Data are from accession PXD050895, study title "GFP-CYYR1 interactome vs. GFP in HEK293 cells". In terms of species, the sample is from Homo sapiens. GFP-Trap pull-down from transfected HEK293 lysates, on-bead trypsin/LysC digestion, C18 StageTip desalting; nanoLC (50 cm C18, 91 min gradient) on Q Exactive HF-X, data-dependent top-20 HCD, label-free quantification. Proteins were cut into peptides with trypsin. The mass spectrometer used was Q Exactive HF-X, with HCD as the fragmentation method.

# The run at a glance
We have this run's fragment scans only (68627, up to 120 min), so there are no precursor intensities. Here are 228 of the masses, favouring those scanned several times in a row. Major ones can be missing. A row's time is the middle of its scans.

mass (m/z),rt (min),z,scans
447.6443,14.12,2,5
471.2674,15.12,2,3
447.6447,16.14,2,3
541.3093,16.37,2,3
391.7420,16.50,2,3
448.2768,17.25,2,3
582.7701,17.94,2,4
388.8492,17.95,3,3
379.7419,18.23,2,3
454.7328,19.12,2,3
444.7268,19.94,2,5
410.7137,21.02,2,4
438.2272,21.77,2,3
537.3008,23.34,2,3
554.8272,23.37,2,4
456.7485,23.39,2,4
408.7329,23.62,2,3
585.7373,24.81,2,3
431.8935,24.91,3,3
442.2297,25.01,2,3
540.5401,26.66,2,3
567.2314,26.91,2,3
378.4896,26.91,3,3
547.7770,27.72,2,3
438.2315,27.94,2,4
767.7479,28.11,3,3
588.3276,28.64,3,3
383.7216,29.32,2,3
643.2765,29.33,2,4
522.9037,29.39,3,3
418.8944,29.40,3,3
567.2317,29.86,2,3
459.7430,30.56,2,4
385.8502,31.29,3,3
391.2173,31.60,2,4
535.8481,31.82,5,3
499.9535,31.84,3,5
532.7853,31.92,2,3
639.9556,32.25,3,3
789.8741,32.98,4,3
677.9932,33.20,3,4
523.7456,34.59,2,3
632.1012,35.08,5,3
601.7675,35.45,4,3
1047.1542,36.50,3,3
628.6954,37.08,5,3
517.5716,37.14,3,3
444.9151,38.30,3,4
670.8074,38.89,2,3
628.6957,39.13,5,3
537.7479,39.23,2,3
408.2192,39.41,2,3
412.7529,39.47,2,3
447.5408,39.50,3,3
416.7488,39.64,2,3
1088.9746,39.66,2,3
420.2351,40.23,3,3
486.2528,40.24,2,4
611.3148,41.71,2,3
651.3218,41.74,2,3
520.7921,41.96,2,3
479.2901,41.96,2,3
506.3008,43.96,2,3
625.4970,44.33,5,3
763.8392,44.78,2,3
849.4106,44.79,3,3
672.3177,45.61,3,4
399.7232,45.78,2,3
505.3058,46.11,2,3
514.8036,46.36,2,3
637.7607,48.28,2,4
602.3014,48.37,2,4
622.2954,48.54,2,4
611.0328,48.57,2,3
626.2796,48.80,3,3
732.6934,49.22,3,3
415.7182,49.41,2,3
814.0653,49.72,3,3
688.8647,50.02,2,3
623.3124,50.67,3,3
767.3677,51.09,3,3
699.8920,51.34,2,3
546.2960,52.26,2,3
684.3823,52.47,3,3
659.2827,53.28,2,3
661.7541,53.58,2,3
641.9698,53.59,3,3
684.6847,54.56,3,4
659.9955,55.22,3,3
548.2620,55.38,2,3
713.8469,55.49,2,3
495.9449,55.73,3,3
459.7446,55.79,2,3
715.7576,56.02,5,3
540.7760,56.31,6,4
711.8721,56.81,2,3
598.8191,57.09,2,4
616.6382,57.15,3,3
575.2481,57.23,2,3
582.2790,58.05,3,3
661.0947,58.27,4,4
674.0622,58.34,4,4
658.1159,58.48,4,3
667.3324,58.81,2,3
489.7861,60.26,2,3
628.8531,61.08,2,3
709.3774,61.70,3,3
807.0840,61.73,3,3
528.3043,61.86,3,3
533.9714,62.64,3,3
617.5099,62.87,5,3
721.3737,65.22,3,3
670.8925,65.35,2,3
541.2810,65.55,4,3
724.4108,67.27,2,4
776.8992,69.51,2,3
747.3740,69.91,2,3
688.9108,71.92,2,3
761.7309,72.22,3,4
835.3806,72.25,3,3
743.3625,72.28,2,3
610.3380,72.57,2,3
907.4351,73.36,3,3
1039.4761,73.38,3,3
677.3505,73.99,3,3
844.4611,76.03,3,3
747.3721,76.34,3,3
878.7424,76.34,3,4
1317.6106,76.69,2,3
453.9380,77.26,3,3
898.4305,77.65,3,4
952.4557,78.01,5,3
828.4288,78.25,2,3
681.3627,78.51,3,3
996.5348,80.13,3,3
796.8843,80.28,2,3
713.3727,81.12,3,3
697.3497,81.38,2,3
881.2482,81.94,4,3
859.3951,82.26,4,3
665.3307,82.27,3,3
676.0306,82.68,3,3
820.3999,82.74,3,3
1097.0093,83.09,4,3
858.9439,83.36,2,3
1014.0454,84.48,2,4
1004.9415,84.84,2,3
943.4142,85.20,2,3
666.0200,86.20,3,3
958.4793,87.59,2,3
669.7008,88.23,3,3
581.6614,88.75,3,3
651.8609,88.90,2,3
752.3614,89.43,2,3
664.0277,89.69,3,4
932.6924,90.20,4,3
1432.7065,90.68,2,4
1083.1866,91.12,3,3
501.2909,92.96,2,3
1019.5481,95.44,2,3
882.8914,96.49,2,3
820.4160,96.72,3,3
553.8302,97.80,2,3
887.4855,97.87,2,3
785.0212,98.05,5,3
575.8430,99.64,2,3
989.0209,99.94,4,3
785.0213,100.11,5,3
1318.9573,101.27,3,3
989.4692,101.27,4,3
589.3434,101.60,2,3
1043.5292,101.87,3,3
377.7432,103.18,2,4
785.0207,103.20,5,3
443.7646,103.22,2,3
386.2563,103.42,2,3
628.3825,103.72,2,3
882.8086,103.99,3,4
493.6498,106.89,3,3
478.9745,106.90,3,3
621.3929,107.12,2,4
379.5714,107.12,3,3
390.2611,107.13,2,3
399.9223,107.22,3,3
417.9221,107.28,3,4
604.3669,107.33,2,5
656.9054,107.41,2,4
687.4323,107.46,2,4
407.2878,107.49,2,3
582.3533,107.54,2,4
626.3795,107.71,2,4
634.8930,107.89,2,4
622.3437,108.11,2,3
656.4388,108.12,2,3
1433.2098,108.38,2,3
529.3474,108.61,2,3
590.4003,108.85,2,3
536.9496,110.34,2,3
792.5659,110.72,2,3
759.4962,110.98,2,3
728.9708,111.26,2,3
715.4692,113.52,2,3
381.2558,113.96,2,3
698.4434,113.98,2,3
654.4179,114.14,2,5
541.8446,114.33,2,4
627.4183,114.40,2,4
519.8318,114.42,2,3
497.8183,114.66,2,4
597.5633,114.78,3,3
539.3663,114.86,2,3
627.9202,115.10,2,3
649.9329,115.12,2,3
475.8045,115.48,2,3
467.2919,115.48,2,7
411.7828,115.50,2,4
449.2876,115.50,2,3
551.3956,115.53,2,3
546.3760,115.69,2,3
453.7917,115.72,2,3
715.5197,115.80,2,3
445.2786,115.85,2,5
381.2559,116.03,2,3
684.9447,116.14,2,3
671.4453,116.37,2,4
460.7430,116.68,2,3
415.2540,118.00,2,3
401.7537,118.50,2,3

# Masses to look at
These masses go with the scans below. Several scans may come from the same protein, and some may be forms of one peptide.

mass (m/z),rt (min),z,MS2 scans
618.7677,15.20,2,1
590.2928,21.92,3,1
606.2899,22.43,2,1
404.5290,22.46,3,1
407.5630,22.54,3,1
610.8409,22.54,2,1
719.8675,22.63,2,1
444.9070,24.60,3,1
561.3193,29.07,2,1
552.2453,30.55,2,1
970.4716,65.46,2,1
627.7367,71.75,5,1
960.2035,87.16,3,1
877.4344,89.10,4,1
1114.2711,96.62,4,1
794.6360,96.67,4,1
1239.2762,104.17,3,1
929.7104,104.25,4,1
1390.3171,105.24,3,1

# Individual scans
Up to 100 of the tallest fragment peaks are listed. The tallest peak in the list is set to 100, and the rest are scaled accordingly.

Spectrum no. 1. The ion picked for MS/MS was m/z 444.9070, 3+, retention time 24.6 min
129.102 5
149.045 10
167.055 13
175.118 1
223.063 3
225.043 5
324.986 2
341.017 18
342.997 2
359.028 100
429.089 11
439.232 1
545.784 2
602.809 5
Assigned peaks:
y1+ 175.12
precursor-NH3+++ 439.23
y9++ 545.78
y10++ 602.81
Top hit: KNLIDRETGMR, 90%

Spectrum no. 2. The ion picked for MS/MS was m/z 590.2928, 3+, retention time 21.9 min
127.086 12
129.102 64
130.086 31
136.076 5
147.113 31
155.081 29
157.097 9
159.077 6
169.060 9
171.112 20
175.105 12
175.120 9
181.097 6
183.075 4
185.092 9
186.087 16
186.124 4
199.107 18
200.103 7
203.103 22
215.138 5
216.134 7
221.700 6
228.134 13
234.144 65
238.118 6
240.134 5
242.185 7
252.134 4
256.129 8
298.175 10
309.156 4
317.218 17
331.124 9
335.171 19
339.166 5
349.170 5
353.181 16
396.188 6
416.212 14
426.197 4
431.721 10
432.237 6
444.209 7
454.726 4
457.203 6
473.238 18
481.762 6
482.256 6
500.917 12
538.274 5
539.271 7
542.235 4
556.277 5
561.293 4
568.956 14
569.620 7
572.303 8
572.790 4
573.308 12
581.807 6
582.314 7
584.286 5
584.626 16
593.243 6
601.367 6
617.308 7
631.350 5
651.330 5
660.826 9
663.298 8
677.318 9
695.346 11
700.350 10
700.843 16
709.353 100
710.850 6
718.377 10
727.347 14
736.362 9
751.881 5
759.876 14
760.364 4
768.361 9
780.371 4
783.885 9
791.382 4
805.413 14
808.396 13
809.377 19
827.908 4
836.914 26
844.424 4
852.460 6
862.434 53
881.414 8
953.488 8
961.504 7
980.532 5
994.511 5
Assigned peaks:
y1-H2O+ 129.10
y1-NH3+ 130.09
y1+ 147.11
a2+ 175.11
b2-H2O+ 185.09
b2+ 203.10
y2-H2O+ 216.13
y2+ 234.14
b3-H2O+ 298.18
y3+ 349.17
y9++ 542.24
precursor-CH4SO+++ 568.96
precursor-H2O+++ 584.29
y5+ 593.24
y11++ 663.30
y12-CH4SO++ 695.35
b12++ 710.85
y12++ 727.35
b13++ 768.36
y13++ 783.89
Top hit: TTIKEISM[Oxidation]QKEDDSK, 99%

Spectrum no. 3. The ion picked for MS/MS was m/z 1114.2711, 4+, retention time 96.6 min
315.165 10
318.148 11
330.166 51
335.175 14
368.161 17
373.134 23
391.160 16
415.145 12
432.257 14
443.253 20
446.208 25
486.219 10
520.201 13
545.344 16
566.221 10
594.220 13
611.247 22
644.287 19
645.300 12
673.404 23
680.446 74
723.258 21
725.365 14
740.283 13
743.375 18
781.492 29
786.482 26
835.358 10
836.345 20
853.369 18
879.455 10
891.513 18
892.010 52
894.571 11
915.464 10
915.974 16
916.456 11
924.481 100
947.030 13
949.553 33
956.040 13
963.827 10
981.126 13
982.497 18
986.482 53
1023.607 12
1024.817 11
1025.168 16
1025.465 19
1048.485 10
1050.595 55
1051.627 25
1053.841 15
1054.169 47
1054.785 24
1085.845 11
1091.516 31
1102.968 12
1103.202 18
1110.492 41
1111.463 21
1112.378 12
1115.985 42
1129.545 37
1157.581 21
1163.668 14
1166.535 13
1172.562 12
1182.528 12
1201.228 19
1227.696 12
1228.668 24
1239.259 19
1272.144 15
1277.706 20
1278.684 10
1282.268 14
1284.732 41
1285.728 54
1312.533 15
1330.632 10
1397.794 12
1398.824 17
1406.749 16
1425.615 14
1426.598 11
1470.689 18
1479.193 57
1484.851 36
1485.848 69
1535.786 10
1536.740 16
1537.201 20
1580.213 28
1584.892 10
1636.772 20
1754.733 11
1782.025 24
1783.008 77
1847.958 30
Assigned peaks:
internal ELS 330.17
b3+ 368.16
internal NEE 373.13
internal FNE 391.16
internal DPSD 415.15
y3+ 432.26
internal LSEI 443.25
internal NEEL 486.22
internal FNEE 520.20
y4+ 545.34
b5-NH3+ 594.22
b5+ 611.25
internal PSDDTK 644.29
y5+ 673.40
b6-NH3+ 723.26
b6+ 740.28
y6+ 786.48
b7-H2O+ 835.36
b7-NH3+ 836.35
b7+ 853.37
y15-H2O++ 915.46
y15-NH3++ 915.97
y15++ 924.48
y7+ 949.55
y25+++ 986.48
y26+++ 1024.82
y8+ 1050.60
y27+++ 1053.84
y27+++ 13C 1054.17
y28+++ 1091.52
y19++ 1157.58
y9+ 1163.67
b10+ 1182.53
y31+++ 1201.23
y21++ 1272.14
y10+ 1277.71
y11+ 1406.75
y25-NH3++ 1470.69
y25++ 1479.19
y12+ 1535.79
y26++ 1536.74
y27++ 1580.21
y28++ 1636.77
y15+ 1847.96
Top hit: GYFNEELSEILSDPSDDTKGFFDPNTEENLTYLQLKER, 99%
Another precursor seems to contribute: MSVQPTVSLGGFEITPPVVLR (2+, m/z 1114.11): b3+ 318.15, b4+ 446.21, y6+ 680.45, b7+ 743.38, y7+ 781.49, y8+ 894.57, y12+ 1284.73, y14+ 1484.85, y17+ 1782.03

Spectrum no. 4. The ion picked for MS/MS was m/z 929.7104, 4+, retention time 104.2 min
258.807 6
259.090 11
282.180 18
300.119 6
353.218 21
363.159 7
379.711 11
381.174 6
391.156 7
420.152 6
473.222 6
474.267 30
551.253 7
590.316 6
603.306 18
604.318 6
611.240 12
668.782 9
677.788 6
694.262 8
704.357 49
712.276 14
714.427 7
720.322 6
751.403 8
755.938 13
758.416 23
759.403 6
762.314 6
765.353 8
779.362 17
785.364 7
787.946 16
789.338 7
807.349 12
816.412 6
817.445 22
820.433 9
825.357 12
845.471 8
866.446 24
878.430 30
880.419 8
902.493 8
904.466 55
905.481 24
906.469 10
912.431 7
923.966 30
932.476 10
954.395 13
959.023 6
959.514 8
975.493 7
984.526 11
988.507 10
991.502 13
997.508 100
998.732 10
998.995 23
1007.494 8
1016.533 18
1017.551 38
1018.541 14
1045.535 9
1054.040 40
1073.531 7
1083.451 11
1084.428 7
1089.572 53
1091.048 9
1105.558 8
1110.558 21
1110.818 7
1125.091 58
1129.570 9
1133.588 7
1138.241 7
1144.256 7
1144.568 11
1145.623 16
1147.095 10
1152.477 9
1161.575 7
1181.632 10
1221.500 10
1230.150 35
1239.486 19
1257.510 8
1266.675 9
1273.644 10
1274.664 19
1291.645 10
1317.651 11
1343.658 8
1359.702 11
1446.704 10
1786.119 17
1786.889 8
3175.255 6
Assigned peaks:
internal EE 259.09
internal PIA 282.18
internal PIAA 353.22
b4-H2O+ 391.16
internal TLEE 473.22
y4+ 474.27
y5+ 603.31
b6+ 611.24
b7-H2O+ 694.26
y6+ 704.36
b7+ 712.28
y13++ 751.40
b8-H2O+ 807.35
y7+ 817.45
y22+++ 820.43
b8+ 825.36
y15++ 866.45
y8+ 904.47
y16++ 923.97
b9+ 954.40
y17-H2O++ 988.51
y17++ 997.51
y9+ 1017.55
y18-NH3++ 1045.54
y18++ 1054.04
b10+ 1083.45
y19++ 1089.57
y20++ 1125.09
b11-H2O+ 1152.48
y21++ 1181.63
y22++ 1230.15
b12-H2O+ 1239.49
b12+ 1257.51
Top hit: SSSFSDTLEESSPIAAIFDTENLEKISITEGIER, 99%

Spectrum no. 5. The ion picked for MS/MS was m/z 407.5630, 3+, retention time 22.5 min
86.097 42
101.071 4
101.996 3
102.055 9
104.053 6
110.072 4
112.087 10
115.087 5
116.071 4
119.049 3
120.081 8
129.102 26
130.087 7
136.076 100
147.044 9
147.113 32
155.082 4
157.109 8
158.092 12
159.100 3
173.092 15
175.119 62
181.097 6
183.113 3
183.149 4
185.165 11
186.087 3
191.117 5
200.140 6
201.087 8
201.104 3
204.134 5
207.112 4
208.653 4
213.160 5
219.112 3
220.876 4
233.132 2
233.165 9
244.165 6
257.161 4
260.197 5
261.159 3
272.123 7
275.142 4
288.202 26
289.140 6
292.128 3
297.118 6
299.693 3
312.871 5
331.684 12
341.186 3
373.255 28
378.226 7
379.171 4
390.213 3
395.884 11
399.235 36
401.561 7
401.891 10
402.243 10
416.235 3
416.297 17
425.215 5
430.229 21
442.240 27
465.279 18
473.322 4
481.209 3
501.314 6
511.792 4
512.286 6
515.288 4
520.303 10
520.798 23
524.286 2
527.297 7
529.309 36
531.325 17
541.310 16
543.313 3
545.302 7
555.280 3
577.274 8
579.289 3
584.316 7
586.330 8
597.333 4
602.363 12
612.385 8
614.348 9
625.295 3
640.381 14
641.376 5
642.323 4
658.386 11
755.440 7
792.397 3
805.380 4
Assigned peaks:
imm(L/I) 86.10
imm(Q) 101.07
imm(E) 102.06
imm(R-NH3) 112.09
imm(Y) 136.08
y1-H2O+ 157.11
y1-NH3+ 158.09
y1+ 175.12
y3-NH3++ 200.14
y3++ 208.65
y4-H2O++ 257.16
y2+ 288.20
b4++ 289.14
b2+ 292.13
y6-H2O++ 378.23
internal REI 399.24
precursor-H2O+++ 401.56
precursor-NH3+++ 401.89
y3+ 416.30
y7++ 465.28
y8-H2O++ 520.30
y8-NH3++ 520.80
y8++ 529.31
y4+ 531.33
b4+ 577.27
y6-H2O+ 755.44
b6+ 805.38
Top hit: YQREIDKLR, 99%
Another precursor seems to contribute: RIGDVVR (2+, m/z 407.75): y3+ 373.26, b4+ 442.24, b5+ 541.31, y5+ 545.30, b6+ 640.38, y6+ 658.39

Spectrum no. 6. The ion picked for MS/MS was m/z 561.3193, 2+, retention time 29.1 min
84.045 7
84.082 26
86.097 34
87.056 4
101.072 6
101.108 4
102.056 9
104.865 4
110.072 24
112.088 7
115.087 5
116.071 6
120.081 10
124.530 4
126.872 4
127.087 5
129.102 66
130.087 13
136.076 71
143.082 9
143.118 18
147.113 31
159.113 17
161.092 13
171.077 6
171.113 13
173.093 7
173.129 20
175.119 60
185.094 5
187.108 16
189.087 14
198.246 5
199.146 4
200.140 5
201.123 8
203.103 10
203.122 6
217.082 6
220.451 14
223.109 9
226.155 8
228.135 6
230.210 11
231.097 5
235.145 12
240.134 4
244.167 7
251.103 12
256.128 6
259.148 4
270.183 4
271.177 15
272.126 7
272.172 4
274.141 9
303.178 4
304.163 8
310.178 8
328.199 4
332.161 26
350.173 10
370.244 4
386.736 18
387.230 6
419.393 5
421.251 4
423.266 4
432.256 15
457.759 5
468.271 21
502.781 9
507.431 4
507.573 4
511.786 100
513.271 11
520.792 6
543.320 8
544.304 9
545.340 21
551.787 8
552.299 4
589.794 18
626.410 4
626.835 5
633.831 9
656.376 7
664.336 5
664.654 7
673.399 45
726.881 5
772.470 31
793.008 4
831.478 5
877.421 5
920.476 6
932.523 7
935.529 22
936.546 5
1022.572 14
Assigned peaks:
imm(E-H2O) 84.05
imm(K-NH3) 84.08
imm(L/I) 86.10
imm(Q) 101.07
imm(K) 101.11
imm(E) 102.06
imm(R-NH3) 112.09
imm(Y) 136.08
a2+ 159.11
y1+ 175.12
b2+ 187.11
internal VQ-CO 200.14
internal SY-CO 223.11
internal VQ 228.14
internal SY 251.10
y2+ 304.16
y5-H2O++ 328.20
b3-H2O+ 332.16
b3+ 350.17
internal QLK 370.24
y6++ 386.74
y3+ 432.26
y7++ 468.27
y8-H2O++ 502.78
y8++ 511.79
y4+ 545.34
y5-NH3+ 656.38
y5+ 673.40
y6+ 772.47
y7+ 935.53
y8+ 1022.57
Top hit: VSYVQLKER, 99%

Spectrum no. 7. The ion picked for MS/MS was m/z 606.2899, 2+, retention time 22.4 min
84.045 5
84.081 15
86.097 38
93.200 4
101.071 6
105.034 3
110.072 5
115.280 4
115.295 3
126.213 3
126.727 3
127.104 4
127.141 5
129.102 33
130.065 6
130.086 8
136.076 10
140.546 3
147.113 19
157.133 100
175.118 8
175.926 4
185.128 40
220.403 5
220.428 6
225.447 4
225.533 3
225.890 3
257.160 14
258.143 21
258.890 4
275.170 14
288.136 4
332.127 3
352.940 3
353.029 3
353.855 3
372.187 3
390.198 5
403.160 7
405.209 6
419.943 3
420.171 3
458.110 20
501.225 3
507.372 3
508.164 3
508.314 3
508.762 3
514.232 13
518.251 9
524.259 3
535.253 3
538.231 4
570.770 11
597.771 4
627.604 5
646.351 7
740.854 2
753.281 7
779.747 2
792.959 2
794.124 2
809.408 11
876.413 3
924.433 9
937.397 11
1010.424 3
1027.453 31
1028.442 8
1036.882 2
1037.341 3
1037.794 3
Assigned peaks:
imm(Q-NH3) 84.05
imm(K-NH3) 84.08
imm(L/I) 86.10
imm(Q) 101.07
y1-H2O+ 129.10
y1-NH3+ 130.09
imm(Y) 136.08
y1+ 147.11
a2+ 157.13
b2+ 185.13
y2-H2O+ 257.16
y2-NH3+ 258.14
y2+ 275.17
b3+ 288.14
internal LCD 332.13
y3-H2O+ 372.19
y3+ 390.20
b4+ 403.16
y6++ 405.21
y4-NH3+ 501.23
y8++ 514.23
y4+ 518.25
internal DYKQ 535.25
y9++ 570.77
precursor-NH3++ 597.77
y5+ 646.35
y6+ 809.41
y7+ 924.43
b8+ 937.40
y8-NH3+ 1010.42
y8+ 1027.45
Top hit: ALCDYKQDQK, 99%

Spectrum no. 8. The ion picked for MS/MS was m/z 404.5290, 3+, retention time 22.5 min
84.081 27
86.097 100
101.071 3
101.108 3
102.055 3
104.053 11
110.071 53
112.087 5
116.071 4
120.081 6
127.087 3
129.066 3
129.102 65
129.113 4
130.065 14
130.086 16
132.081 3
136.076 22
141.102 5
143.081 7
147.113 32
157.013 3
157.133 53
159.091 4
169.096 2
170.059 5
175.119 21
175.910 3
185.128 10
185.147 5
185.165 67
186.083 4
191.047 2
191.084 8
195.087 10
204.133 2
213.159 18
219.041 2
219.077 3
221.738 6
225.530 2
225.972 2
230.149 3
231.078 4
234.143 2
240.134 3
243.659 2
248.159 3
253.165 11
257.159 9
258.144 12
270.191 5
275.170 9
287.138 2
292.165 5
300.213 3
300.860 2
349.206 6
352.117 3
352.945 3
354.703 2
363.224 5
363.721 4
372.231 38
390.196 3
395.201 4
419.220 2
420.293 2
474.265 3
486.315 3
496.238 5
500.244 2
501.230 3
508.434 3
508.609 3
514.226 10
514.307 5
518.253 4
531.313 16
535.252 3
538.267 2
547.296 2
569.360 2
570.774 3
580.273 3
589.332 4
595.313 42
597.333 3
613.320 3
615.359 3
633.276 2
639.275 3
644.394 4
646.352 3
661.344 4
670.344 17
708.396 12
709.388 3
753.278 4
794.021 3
Same neutral mass as scan 7, at another charge and at about the same time. Recurring here: that scan's b2+, y1+, y2+, y3+, y4+, y5+, y8++ and y9++.
Assigned peaks:
imm(K-NH3) 84.08
imm(L/I) 86.10
imm(Q) 101.07
imm(K) 101.11
y1-H2O+ 129.10
y1-NH3+ 130.09
imm(Y) 136.08
y1+ 147.11
a2+ 157.13
b2+ 185.13
y2-H2O+ 257.16
y2-NH3+ 258.14
y2+ 275.17
y3+ 390.20
y4-H2O+ 500.24
y4-NH3+ 501.23
y8++ 514.23
y4+ 518.25
internal DYKQ 535.25
y9++ 570.77
y5+ 646.35
Top hit: ALCDYKQDQK, 99%

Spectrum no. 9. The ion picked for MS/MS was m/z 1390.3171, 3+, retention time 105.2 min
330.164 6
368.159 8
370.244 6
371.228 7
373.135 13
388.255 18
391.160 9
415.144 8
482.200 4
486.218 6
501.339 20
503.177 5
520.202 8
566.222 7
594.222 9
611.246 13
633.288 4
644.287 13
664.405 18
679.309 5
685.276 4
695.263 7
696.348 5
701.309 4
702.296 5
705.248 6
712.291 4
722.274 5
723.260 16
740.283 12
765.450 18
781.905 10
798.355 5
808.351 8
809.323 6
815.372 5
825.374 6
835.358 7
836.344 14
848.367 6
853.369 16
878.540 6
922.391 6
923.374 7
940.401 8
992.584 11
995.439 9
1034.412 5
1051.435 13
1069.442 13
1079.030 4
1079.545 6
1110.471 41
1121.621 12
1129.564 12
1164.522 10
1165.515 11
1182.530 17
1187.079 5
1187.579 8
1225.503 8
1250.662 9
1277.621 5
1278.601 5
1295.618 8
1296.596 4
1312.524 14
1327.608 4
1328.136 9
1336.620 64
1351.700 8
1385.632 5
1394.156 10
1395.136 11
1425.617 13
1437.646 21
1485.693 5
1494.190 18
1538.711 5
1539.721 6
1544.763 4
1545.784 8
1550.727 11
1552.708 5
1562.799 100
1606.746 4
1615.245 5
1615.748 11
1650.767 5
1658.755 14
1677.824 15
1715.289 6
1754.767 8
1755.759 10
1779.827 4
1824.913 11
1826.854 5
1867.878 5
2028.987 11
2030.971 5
Against scan 3, the neutral mass is about 285.13 Da lighter. Recurring here: scan 3's b3+, b5+, b6+, b7+ and b10+. Moved by the same mass: scan 3's y9+ to 878.54 (y7+ here), y10+ to 992.58 (y8+ here), y11+ to 1121.62 (y9+ here), y12+ to 1250.66 (y10+ here), y15+ to 1562.80 (y13+ here).
Assigned peaks:
internal ELS 330.16
b3+ 368.16
y3-H2O+ 370.24
y3-NH3+ 371.23
internal NEE 373.14
y3+ 388.26
internal FNE 391.16
internal DPSD 415.14
b4+ 482.20
internal NEEL 486.22
y4+ 501.34
internal FNEE 520.20
b5-NH3+ 594.22
b5+ 611.25
internal PSDDTK 644.29
y5+ 664.41
internal PNTEEN 685.28
a6+ 712.29
b6-H2O+ 722.27
b6-NH3+ 723.26
b6+ 740.28
y6+ 765.45
y13++ 781.91
a7+ 825.37
b7-H2O+ 835.36
b7-NH3+ 836.34
b7+ 853.37
y7+ 878.54
b8-H2O+ 922.39
b8-NH3+ 923.37
b8+ 940.40
y8+ 992.58
b9-H2O+ 1051.44
b9+ 1069.44
y18++ 1079.03
y9+ 1121.62
y19++ 1129.56
b10-H2O+ 1164.52
b10-NH3+ 1165.52
b10+ 1182.53
y20++ 1187.08
y20++ 13C 1187.58
y10+ 1250.66
b11-H2O+ 1277.62
b11-NH3+ 1278.60
b11+ 1295.62
y23-H2O++ 1327.61
y23-NH3++ 1328.14
y23++ 1336.62
y11+ 1351.70
y24-NH3++ 1385.63
y24++ 1394.16
y25++ 1437.65
y26-NH3++ 1485.69
y26++ 1494.19
y13-NH3+ 1545.78
y27++ 1550.73
y13+ 1562.80
y28-NH3++ 1606.75
y28++ 1615.25
y28++ 13C 1615.75
y14+ 1677.82
y31++ 1779.83
y15+ 1824.91
y17+ 2028.99
Top hit: GYFNEELSEILSDPSDDTKGFFDPNTEENLTYLQLK, 99%

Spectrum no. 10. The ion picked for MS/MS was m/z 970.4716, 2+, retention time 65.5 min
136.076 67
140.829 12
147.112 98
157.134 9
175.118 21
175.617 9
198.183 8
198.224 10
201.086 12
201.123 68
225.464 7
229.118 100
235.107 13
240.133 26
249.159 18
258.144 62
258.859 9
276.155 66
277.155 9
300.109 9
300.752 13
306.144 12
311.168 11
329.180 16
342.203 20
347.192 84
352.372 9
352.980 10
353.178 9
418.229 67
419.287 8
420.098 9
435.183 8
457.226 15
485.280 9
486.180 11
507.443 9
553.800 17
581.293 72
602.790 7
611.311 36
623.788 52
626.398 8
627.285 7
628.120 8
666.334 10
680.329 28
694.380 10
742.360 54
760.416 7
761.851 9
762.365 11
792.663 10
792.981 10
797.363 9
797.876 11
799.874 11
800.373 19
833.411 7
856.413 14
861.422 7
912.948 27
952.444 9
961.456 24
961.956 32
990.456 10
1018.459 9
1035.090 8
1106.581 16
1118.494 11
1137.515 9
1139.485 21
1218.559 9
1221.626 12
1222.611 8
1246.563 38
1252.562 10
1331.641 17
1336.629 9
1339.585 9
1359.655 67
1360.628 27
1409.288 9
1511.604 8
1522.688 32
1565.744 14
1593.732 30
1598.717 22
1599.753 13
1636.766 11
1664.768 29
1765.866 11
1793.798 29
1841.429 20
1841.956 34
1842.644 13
Assigned peaks:
imm(Y) 136.08
y1+ 147.11
internal AE 201.09
a2+ 201.12
b2+ 229.12
internal YA 235.11
internal IY-CO 249.16
y2-H2O+ 258.14
y2+ 276.16
internal IY 277.16
internal YAA 306.14
y3-H2O+ 329.18
b3+ 342.20
y3+ 347.19
y4+ 418.23
internal YAAE 435.18
b4+ 457.23
y9++ 553.80
y5+ 581.29
y10-NH3++ 602.79
y10++ 611.31
b10++ 623.79
b11++ 680.33
y6+ 694.38
y12++ 742.36
b12++ 761.85
y13++ 799.87
y13++ 13C 800.37
y14++ 856.41
y15++ 912.95
precursor-H2O++ 961.46
precursor-NH3++ 961.96
b8+ 990.46
y9+ 1106.58
b9+ 1118.49
y10+ 1221.63
b10+ 1246.56
y11+ 1336.63
b11+ 1359.66
b12+ 1522.69
b13+ 1593.73
y13+ 1598.72
b14+ 1664.77
Top hit: DLIDFDDRQQIYAAEK, 99%

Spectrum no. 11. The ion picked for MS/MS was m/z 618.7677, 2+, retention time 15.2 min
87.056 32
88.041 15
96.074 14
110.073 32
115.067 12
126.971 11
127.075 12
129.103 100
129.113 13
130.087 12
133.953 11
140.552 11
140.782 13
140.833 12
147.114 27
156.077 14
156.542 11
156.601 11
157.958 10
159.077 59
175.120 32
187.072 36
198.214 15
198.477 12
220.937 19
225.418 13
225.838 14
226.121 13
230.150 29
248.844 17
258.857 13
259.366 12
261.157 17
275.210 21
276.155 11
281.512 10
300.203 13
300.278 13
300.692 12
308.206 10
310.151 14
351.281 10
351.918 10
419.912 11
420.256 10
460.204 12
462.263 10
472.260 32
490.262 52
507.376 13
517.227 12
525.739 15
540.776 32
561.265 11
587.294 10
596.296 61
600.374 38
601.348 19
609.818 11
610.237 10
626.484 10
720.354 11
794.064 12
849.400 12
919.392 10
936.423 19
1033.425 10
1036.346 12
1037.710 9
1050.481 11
Assigned peaks:
imm(N) 87.06
a1+ 88.04
y1-H2O+ 129.10
y1-NH3+ 130.09
y1+ 147.11
a2+ 159.08
b2+ 187.07
y2+ 261.16
y8-NH3++ 460.20
y9-NH3++ 517.23
y9++ 525.74
y10++ 561.27
y6+ 720.35
y7+ 849.40
y8-NH3+ 919.39
y8+ 936.42
y9-NH3+ 1033.43
y9+ 1050.48
Top hit: DANSENCNKNK, 99%

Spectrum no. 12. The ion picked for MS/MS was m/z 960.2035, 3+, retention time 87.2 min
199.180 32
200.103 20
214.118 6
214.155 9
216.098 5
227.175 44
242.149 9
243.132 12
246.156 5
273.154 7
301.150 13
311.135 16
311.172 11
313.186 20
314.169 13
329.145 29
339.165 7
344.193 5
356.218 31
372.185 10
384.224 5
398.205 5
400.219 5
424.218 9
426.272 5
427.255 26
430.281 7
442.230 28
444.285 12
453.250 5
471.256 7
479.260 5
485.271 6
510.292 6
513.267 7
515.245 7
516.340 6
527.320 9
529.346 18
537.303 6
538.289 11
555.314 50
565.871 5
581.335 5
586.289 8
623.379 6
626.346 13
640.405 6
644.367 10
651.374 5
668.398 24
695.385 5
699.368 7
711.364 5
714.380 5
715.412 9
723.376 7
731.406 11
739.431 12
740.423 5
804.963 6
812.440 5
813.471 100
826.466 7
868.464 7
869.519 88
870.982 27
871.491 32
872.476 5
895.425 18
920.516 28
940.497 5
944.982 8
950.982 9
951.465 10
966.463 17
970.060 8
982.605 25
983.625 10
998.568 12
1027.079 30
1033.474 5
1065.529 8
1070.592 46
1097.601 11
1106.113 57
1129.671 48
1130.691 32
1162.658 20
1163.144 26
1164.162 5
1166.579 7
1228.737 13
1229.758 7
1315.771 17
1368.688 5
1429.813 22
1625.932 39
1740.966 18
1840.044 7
Assigned peaks:
a2+ 199.18
internal AQ 200.10
internal VN 214.12
internal QI-CO 214.16
internal ASG 216.10
b2+ 227.18
internal QI 242.15
internal LE 243.13
y2+ 246.16
internal VNS 301.15
internal EAQ-H2O 311.14
internal PVN 311.17
internal AQI 313.19
internal LEA 314.17
internal EAQ 329.15
b3+ 356.22
internal AQIA 384.22
internal PVNS 398.21
internal QIAS 400.22
b4+ 427.26
y4+ 430.28
internal LEAQ 442.23
a5+ 527.32
y5+ 529.35
b5-H2O+ 537.30
b5-NH3+ 538.29
b5+ 555.31
a6+ 640.41
y6+ 644.37
b6-NH3+ 651.37
b6+ 668.40
y13++ 715.41
b7+ 739.43
y15-NH3++ 804.96
y15++ 813.47
b8+ 826.47
y8+ 869.52
y16++ 870.98
y16++ 13C 871.49
y17++ 920.52
y18++ 970.06
y9+ 982.61
y19++ 998.57
y20++ 1027.08
y21++ 1070.59
y22-NH3++ 1097.60
y22++ 1106.11
y10+ 1129.67
y23++ 1162.66
y11+ 1228.74
y12+ 1315.77
y13+ 1429.81
y15+ 1625.93
y16+ 1740.97
y17+ 1840.04
Top hit: LLEAQIASGGVVDPVNSVFLPKDVALAR, 99%

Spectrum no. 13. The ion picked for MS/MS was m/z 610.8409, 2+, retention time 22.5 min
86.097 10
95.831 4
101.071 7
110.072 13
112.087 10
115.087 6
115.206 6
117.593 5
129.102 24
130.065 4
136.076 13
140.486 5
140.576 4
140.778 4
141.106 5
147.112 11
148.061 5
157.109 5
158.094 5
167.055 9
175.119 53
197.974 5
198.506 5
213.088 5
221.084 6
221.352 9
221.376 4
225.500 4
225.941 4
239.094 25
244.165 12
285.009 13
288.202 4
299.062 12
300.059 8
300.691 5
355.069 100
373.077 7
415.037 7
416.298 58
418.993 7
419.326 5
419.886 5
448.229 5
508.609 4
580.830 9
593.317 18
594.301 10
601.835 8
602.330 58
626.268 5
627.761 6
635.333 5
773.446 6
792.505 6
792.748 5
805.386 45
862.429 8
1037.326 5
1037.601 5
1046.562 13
The same neutral mass as scan 5, in a different charge state and at about the same time. The peaks in common include scan 5's b6+, y1+, y2+ and y3+.
Assigned peaks:
imm(L/I) 86.10
imm(Q) 101.07
imm(R-NH3) 112.09
imm(Y) 136.08
y1-H2O+ 157.11
y1-NH3+ 158.09
y1+ 175.12
y2+ 288.20
y3+ 416.30
b3+ 448.23
precursor-H2O++ 601.84
precursor-NH3++ 602.33
y6+ 773.45
b6+ 805.39
b8+ 1046.56
Top hit: YQREIDKLR, 90%

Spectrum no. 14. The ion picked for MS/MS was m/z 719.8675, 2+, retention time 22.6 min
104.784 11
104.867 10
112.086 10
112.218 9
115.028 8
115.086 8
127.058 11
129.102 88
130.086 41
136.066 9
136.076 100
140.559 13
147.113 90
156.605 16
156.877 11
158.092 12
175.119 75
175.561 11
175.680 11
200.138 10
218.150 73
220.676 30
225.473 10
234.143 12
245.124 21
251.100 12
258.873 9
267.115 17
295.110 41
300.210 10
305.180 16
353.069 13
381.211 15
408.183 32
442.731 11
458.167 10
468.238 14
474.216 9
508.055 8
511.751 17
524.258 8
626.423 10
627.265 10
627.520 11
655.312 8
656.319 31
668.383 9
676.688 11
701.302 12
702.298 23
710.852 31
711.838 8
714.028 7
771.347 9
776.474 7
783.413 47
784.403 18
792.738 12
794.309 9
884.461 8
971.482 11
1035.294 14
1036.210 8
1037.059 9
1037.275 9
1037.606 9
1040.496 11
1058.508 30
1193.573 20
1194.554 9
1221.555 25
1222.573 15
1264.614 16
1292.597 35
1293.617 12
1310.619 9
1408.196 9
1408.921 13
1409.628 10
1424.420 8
Assigned peaks:
imm(R-NH3) 112.09
a2+ 115.09
y1-H2O+ 129.10
y1-NH3+ 130.09
imm(Y) 136.08
y1+ 147.11
y2-H2O+ 200.14
y2+ 218.15
y3+ 381.21
b8++ 442.73
y4+ 468.24
y6+ 656.32
b6+ 668.38
precursor-H2O++ 710.85
y7+ 771.35
b7+ 783.41
b8+ 884.46
b9+ 971.48
b10-H2O+ 1040.50
b10+ 1058.51
Top hit: AAQRLQDTSSYAK, 99%

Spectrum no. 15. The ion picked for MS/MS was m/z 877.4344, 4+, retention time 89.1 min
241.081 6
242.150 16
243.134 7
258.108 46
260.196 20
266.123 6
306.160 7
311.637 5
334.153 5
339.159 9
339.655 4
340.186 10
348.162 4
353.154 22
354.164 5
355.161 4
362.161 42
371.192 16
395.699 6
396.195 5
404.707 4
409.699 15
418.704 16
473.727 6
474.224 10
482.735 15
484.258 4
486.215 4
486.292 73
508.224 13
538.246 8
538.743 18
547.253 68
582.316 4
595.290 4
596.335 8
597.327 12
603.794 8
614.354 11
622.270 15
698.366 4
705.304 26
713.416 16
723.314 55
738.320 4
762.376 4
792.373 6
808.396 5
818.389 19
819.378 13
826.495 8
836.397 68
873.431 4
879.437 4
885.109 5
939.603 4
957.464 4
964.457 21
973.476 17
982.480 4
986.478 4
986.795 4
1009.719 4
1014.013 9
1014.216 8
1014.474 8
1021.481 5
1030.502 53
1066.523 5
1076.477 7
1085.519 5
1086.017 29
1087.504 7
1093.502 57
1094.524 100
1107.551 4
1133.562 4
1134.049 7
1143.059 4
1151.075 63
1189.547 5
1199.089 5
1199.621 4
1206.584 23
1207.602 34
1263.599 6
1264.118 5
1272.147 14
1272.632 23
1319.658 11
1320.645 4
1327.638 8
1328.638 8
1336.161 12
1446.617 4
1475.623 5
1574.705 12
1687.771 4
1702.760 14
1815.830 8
Assigned peaks:
internal IQ 242.15
internal EL 243.13
internal QE 258.11
y2+ 260.20
b2+ 266.12
b5++ 311.64
internal PEL 340.19
b6-H2O++ 353.15
internal QPE 355.16
b6++ 362.16
internal IQE 371.19
b7-H2O++ 409.70
b7++ 418.70
b8-H2O++ 473.73
b8-NH3++ 474.22
b8++ 482.74
internal M[Oxidation]RAE[Dehydrated] 486.22
y4+ 486.29
b4+ 508.22
b9-H2O++ 538.25
b9-NH3++ 538.74
b9++ 547.25
b10-NH3++ 595.29
y5-H2O+ 596.34
y5-NH3+ 597.33
b10++ 603.79
y5+ 614.35
b5+ 622.27
b6-H2O+ 705.30
y6+ 713.42
b6+ 723.31
b7-H2O+ 818.39
b7-NH3+ 819.38
y7+ 826.50
b7+ 836.40
b8+ 964.46
y17++ 973.48
y18-H2O++ 1021.48
y18++ 1030.50
b9-NH3+ 1076.48
y19-H2O++ 1085.52
y19-NH3++ 1086.02
b9+ 1093.50
y19++ 1094.52
y20++ 1151.08
b10-NH3+ 1189.55
y21-NH3++ 1199.09
b10+ 1206.58
y21++ 1207.60
y22++ 1272.15
b11+ 1319.66
y23-NH3++ 1327.64
y23++ 1336.16
Top hit: HQNQNTIQELLQNCSDCLM[Oxidation]RAE[Dehydrated]LIVQPELK, 30% or HQNQNTIQELLQNCS[Dehydrated]DCLM[Oxidation]RAELIVQPELK, 30% or HQNQNTIQELLQNCSD[Dehydrated]CLM[Oxidation]RAELIVQPELK, 25% or another sequence or form, 15%
Positional isomers that this scan does not fully resolve.

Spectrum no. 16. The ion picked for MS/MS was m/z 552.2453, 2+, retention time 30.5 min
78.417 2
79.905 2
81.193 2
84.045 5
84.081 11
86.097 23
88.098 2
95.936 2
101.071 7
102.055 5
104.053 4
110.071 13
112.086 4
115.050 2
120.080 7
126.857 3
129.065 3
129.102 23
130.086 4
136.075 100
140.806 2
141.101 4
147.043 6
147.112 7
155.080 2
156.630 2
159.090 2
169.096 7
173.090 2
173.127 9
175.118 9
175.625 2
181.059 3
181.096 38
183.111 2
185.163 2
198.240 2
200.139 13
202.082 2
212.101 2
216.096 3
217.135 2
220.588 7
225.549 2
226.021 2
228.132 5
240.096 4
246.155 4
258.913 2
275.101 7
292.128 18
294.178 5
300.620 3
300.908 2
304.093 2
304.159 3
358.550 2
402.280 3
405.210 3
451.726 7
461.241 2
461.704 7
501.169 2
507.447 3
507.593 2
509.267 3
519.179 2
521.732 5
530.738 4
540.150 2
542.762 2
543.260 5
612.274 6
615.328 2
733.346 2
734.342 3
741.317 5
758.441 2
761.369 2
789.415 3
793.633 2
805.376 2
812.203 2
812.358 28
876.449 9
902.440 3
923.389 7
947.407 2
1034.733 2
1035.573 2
Assigned peaks:
imm(E-H2O) 84.05
imm(K-NH3) 84.08
imm(Q) 101.07
imm(E) 102.06
imm(F) 120.08
y1-H2O+ 129.10
y1-NH3+ 130.09
imm(Y) 136.08
y1+ 147.11
b2-NH3+ 275.10
b2+ 292.13
y2+ 294.18
internal AEC 304.09
y3-NH3+ 405.21
y8-H2O++ 461.70
y4+ 509.27
y5+ 612.27
y6+ 741.32
y7+ 812.36
y8-NH3+ 923.39
Top hit: YQAECSQFK, 99%

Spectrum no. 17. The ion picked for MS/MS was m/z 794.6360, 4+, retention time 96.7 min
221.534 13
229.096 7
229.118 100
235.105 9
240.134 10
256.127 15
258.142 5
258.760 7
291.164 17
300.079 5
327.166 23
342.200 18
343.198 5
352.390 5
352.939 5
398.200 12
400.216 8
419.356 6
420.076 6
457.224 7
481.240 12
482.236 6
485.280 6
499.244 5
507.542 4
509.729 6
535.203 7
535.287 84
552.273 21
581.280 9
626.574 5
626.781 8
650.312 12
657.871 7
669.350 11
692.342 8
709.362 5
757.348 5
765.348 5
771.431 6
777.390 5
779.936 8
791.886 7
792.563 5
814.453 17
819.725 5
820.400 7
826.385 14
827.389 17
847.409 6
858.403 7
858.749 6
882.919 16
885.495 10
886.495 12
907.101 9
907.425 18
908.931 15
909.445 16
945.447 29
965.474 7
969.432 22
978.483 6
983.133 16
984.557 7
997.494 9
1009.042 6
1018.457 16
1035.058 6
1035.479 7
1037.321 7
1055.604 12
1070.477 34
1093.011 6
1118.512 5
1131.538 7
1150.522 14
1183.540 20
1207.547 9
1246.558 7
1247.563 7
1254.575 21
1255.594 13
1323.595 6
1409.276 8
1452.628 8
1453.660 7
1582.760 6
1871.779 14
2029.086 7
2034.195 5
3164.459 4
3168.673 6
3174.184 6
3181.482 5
Relative to scan 10, the neutral mass is about 1235.59 Da heavier. The peaks in common include that scan's b2+, b3+, b4+, b9+ and b10+. Shifted by that mass: that scan's y3+ to 1582.76 (y15+ here).
Assigned peaks:
b2+ 229.12
y3+ 291.16
b3+ 342.20
internal AITG 343.20
internal AAEK 400.22
b4+ 457.22
y5+ 535.29
y6+ 650.31
y7+ 765.35
y15++ 791.89
y22+++ 819.73
y16++ 827.39
y24+++ 907.10
y17++ 908.93
y25+++ 945.45
y18++ 965.47
y9+ 969.43
y26+++ 983.13
y10+ 1070.48
b9+ 1118.51
y11+ 1183.54
b10+ 1246.56
b10+ 13C 1247.56
y12+ 1254.58
y15+ 1582.76
Top hit: DLIDFDDRQQIYAAEKAITGFDDPFSGK, 99%

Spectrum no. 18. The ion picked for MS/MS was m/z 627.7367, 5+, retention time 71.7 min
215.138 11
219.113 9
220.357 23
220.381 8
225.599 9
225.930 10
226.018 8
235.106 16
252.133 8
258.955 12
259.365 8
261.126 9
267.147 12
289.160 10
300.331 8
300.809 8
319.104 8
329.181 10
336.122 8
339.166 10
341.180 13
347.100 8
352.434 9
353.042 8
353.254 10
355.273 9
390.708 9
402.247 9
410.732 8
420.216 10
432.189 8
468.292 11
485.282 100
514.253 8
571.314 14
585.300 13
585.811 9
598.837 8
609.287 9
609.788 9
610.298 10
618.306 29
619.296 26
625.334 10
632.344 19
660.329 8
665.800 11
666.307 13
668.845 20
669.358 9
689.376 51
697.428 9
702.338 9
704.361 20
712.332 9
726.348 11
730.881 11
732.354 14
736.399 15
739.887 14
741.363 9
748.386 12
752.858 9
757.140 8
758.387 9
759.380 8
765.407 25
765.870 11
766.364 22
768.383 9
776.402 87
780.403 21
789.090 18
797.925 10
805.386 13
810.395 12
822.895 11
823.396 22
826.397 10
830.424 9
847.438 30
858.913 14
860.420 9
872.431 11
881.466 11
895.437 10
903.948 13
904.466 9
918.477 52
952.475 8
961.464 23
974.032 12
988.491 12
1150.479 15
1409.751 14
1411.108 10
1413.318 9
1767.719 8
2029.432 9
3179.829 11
Assigned peaks:
b3+ 355.27
y6++ 390.71
y12-NH3++ 660.33
y12++ 668.85
y13++ 704.36
y14-H2O++ 730.88
y14++ 739.89
y6+ 780.40
y16-H2O++ 830.42
y7+ 895.44
y17++ 903.95
Top hit: KLISPESTVM[Oxidation]LLEAQAATGGIIDPHRNEK, 90%

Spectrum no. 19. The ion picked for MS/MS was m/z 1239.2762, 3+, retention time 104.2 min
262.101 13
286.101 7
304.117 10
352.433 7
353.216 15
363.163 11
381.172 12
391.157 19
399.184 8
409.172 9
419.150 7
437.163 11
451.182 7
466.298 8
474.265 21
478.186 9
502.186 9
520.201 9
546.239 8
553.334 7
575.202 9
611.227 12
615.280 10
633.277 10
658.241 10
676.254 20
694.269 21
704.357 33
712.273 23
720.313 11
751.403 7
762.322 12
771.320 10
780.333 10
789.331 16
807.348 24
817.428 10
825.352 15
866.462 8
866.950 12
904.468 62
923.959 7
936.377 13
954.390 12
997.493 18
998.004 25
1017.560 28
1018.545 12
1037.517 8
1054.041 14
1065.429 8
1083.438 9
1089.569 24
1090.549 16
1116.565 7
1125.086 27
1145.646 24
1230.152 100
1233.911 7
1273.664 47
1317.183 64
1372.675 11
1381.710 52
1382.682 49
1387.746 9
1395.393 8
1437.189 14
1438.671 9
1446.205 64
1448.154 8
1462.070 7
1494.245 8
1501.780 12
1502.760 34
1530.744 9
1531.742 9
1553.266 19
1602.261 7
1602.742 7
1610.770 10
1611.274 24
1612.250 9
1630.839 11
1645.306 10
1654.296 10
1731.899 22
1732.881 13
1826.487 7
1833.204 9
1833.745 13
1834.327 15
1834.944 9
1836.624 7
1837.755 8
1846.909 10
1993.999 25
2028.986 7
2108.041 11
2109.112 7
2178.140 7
Same neutral mass as scan 4, in a different charge state and at about the same time. Recurring here: scan 4's y13++, y15++, y16++, y17++, y18++, y19++, y20++ and y22++.
Assigned peaks:
b3+ 262.10
internal PIAA 353.22
a4+ 381.17
b4-H2O+ 391.16
b4+ 409.17
internal SFSD 437.16
internal FSDT 451.18
internal PIAAI 466.30
y4+ 474.27
b5-H2O+ 478.19
b6+ 611.23
b7-H2O+ 694.27
y6+ 704.36
b7+ 712.27
y13++ 751.40
b8-H2O+ 807.35
y7+ 817.43
b8+ 825.35
y15++ 866.46
y8+ 904.47
y16++ 923.96
b9-H2O+ 936.38
b9+ 954.39
y17++ 997.49
y9+ 1017.56
y18++ 1054.04
b10-H2O+ 1065.43
b10+ 1083.44
y19++ 1089.57
y20-NH3++ 1116.57
y20++ 1125.09
y10+ 1145.65
y22++ 1230.15
y23++ 1273.66
y24++ 1317.18
y25-H2O++ 1372.68
y25++ 1381.71
y12+ 1387.75
y26-H2O++ 1437.19
y26++ 1446.21
y27-NH3++ 1494.25
y27++ 1502.76
y28++ 1553.27
y29-NH3++ 1602.26
y29++ 1610.77
y29++ 13C 1611.27
y14+ 1630.84
y30-H2O++ 1645.31
y30++ 1654.30
y15+ 1731.90
y16+ 1846.91
y17+ 1994.00
y19+ 2178.14
Top hit: SSSFSDTLEESSPIAAIFDTENLEKISITEGIER, 99%

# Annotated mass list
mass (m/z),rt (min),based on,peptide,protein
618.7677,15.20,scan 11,DANSENCNKNK,DSP
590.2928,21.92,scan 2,TTIKEISM[Oxidation]QKEDDSK,DSP
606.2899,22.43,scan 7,ALCDYKQDQK,DSP
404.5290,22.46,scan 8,ALCDYKQDQK,DSP
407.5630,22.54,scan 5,YQREIDKLR,DSP
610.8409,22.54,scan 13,YQREIDKLR,DSP
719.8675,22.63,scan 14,AAQRLQDTSSYAK,DSP
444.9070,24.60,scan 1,KNLIDRETGMR,DSP
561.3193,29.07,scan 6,VSYVQLKER,DSP
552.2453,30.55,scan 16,YQAECSQFK,DSP
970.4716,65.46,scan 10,DLIDFDDRQQIYAAEK,DSP
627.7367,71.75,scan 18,KLISPESTVM[Oxidation]LLEAQAATGGIIDPHRNEK,DSP
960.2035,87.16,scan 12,LLEAQIASGGVVDPVNSVFLPKDVALAR,DSP
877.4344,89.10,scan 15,HQNQNTIQELLQNCSDCLM[Oxidation]RAE[Dehydrated]LIVQPELK (site uncertain),DSP
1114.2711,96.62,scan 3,GYFNEELSEILSDPSDDTKGFFDPNTEENLTYLQLKER,DSP
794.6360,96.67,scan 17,DLIDFDDRQQIYAAEKAITGFDDPFSGK,DSP
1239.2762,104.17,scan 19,SSSFSDTLEESSPIAAIFDTENLEKISITEGIER,DSP
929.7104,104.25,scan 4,SSSFSDTLEESSPIAAIFDTENLEKISITEGIER,DSP
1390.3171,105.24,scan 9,GYFNEELSEILSDPSDDTKGFFDPNTEENLTYLQLK,DSP

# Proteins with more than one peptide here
- Scans 1, 2, 3, 4, 5, 6, 7, 8, 9, 10, 11, 12, 13, 14, 15, 16, 17, 18 and 19: 16 peptides of Desmoplakin (DSP, P15924). These scans cover residues 65-94, 465-474, 1046-1056, 1065-1073, 1219-1233, 1935-1943, 2038-2066, 2076-2103, 2113-2151, 2181-2189, 2395-2432, 2606-2639 and 2760-2772 of its 2871 residues.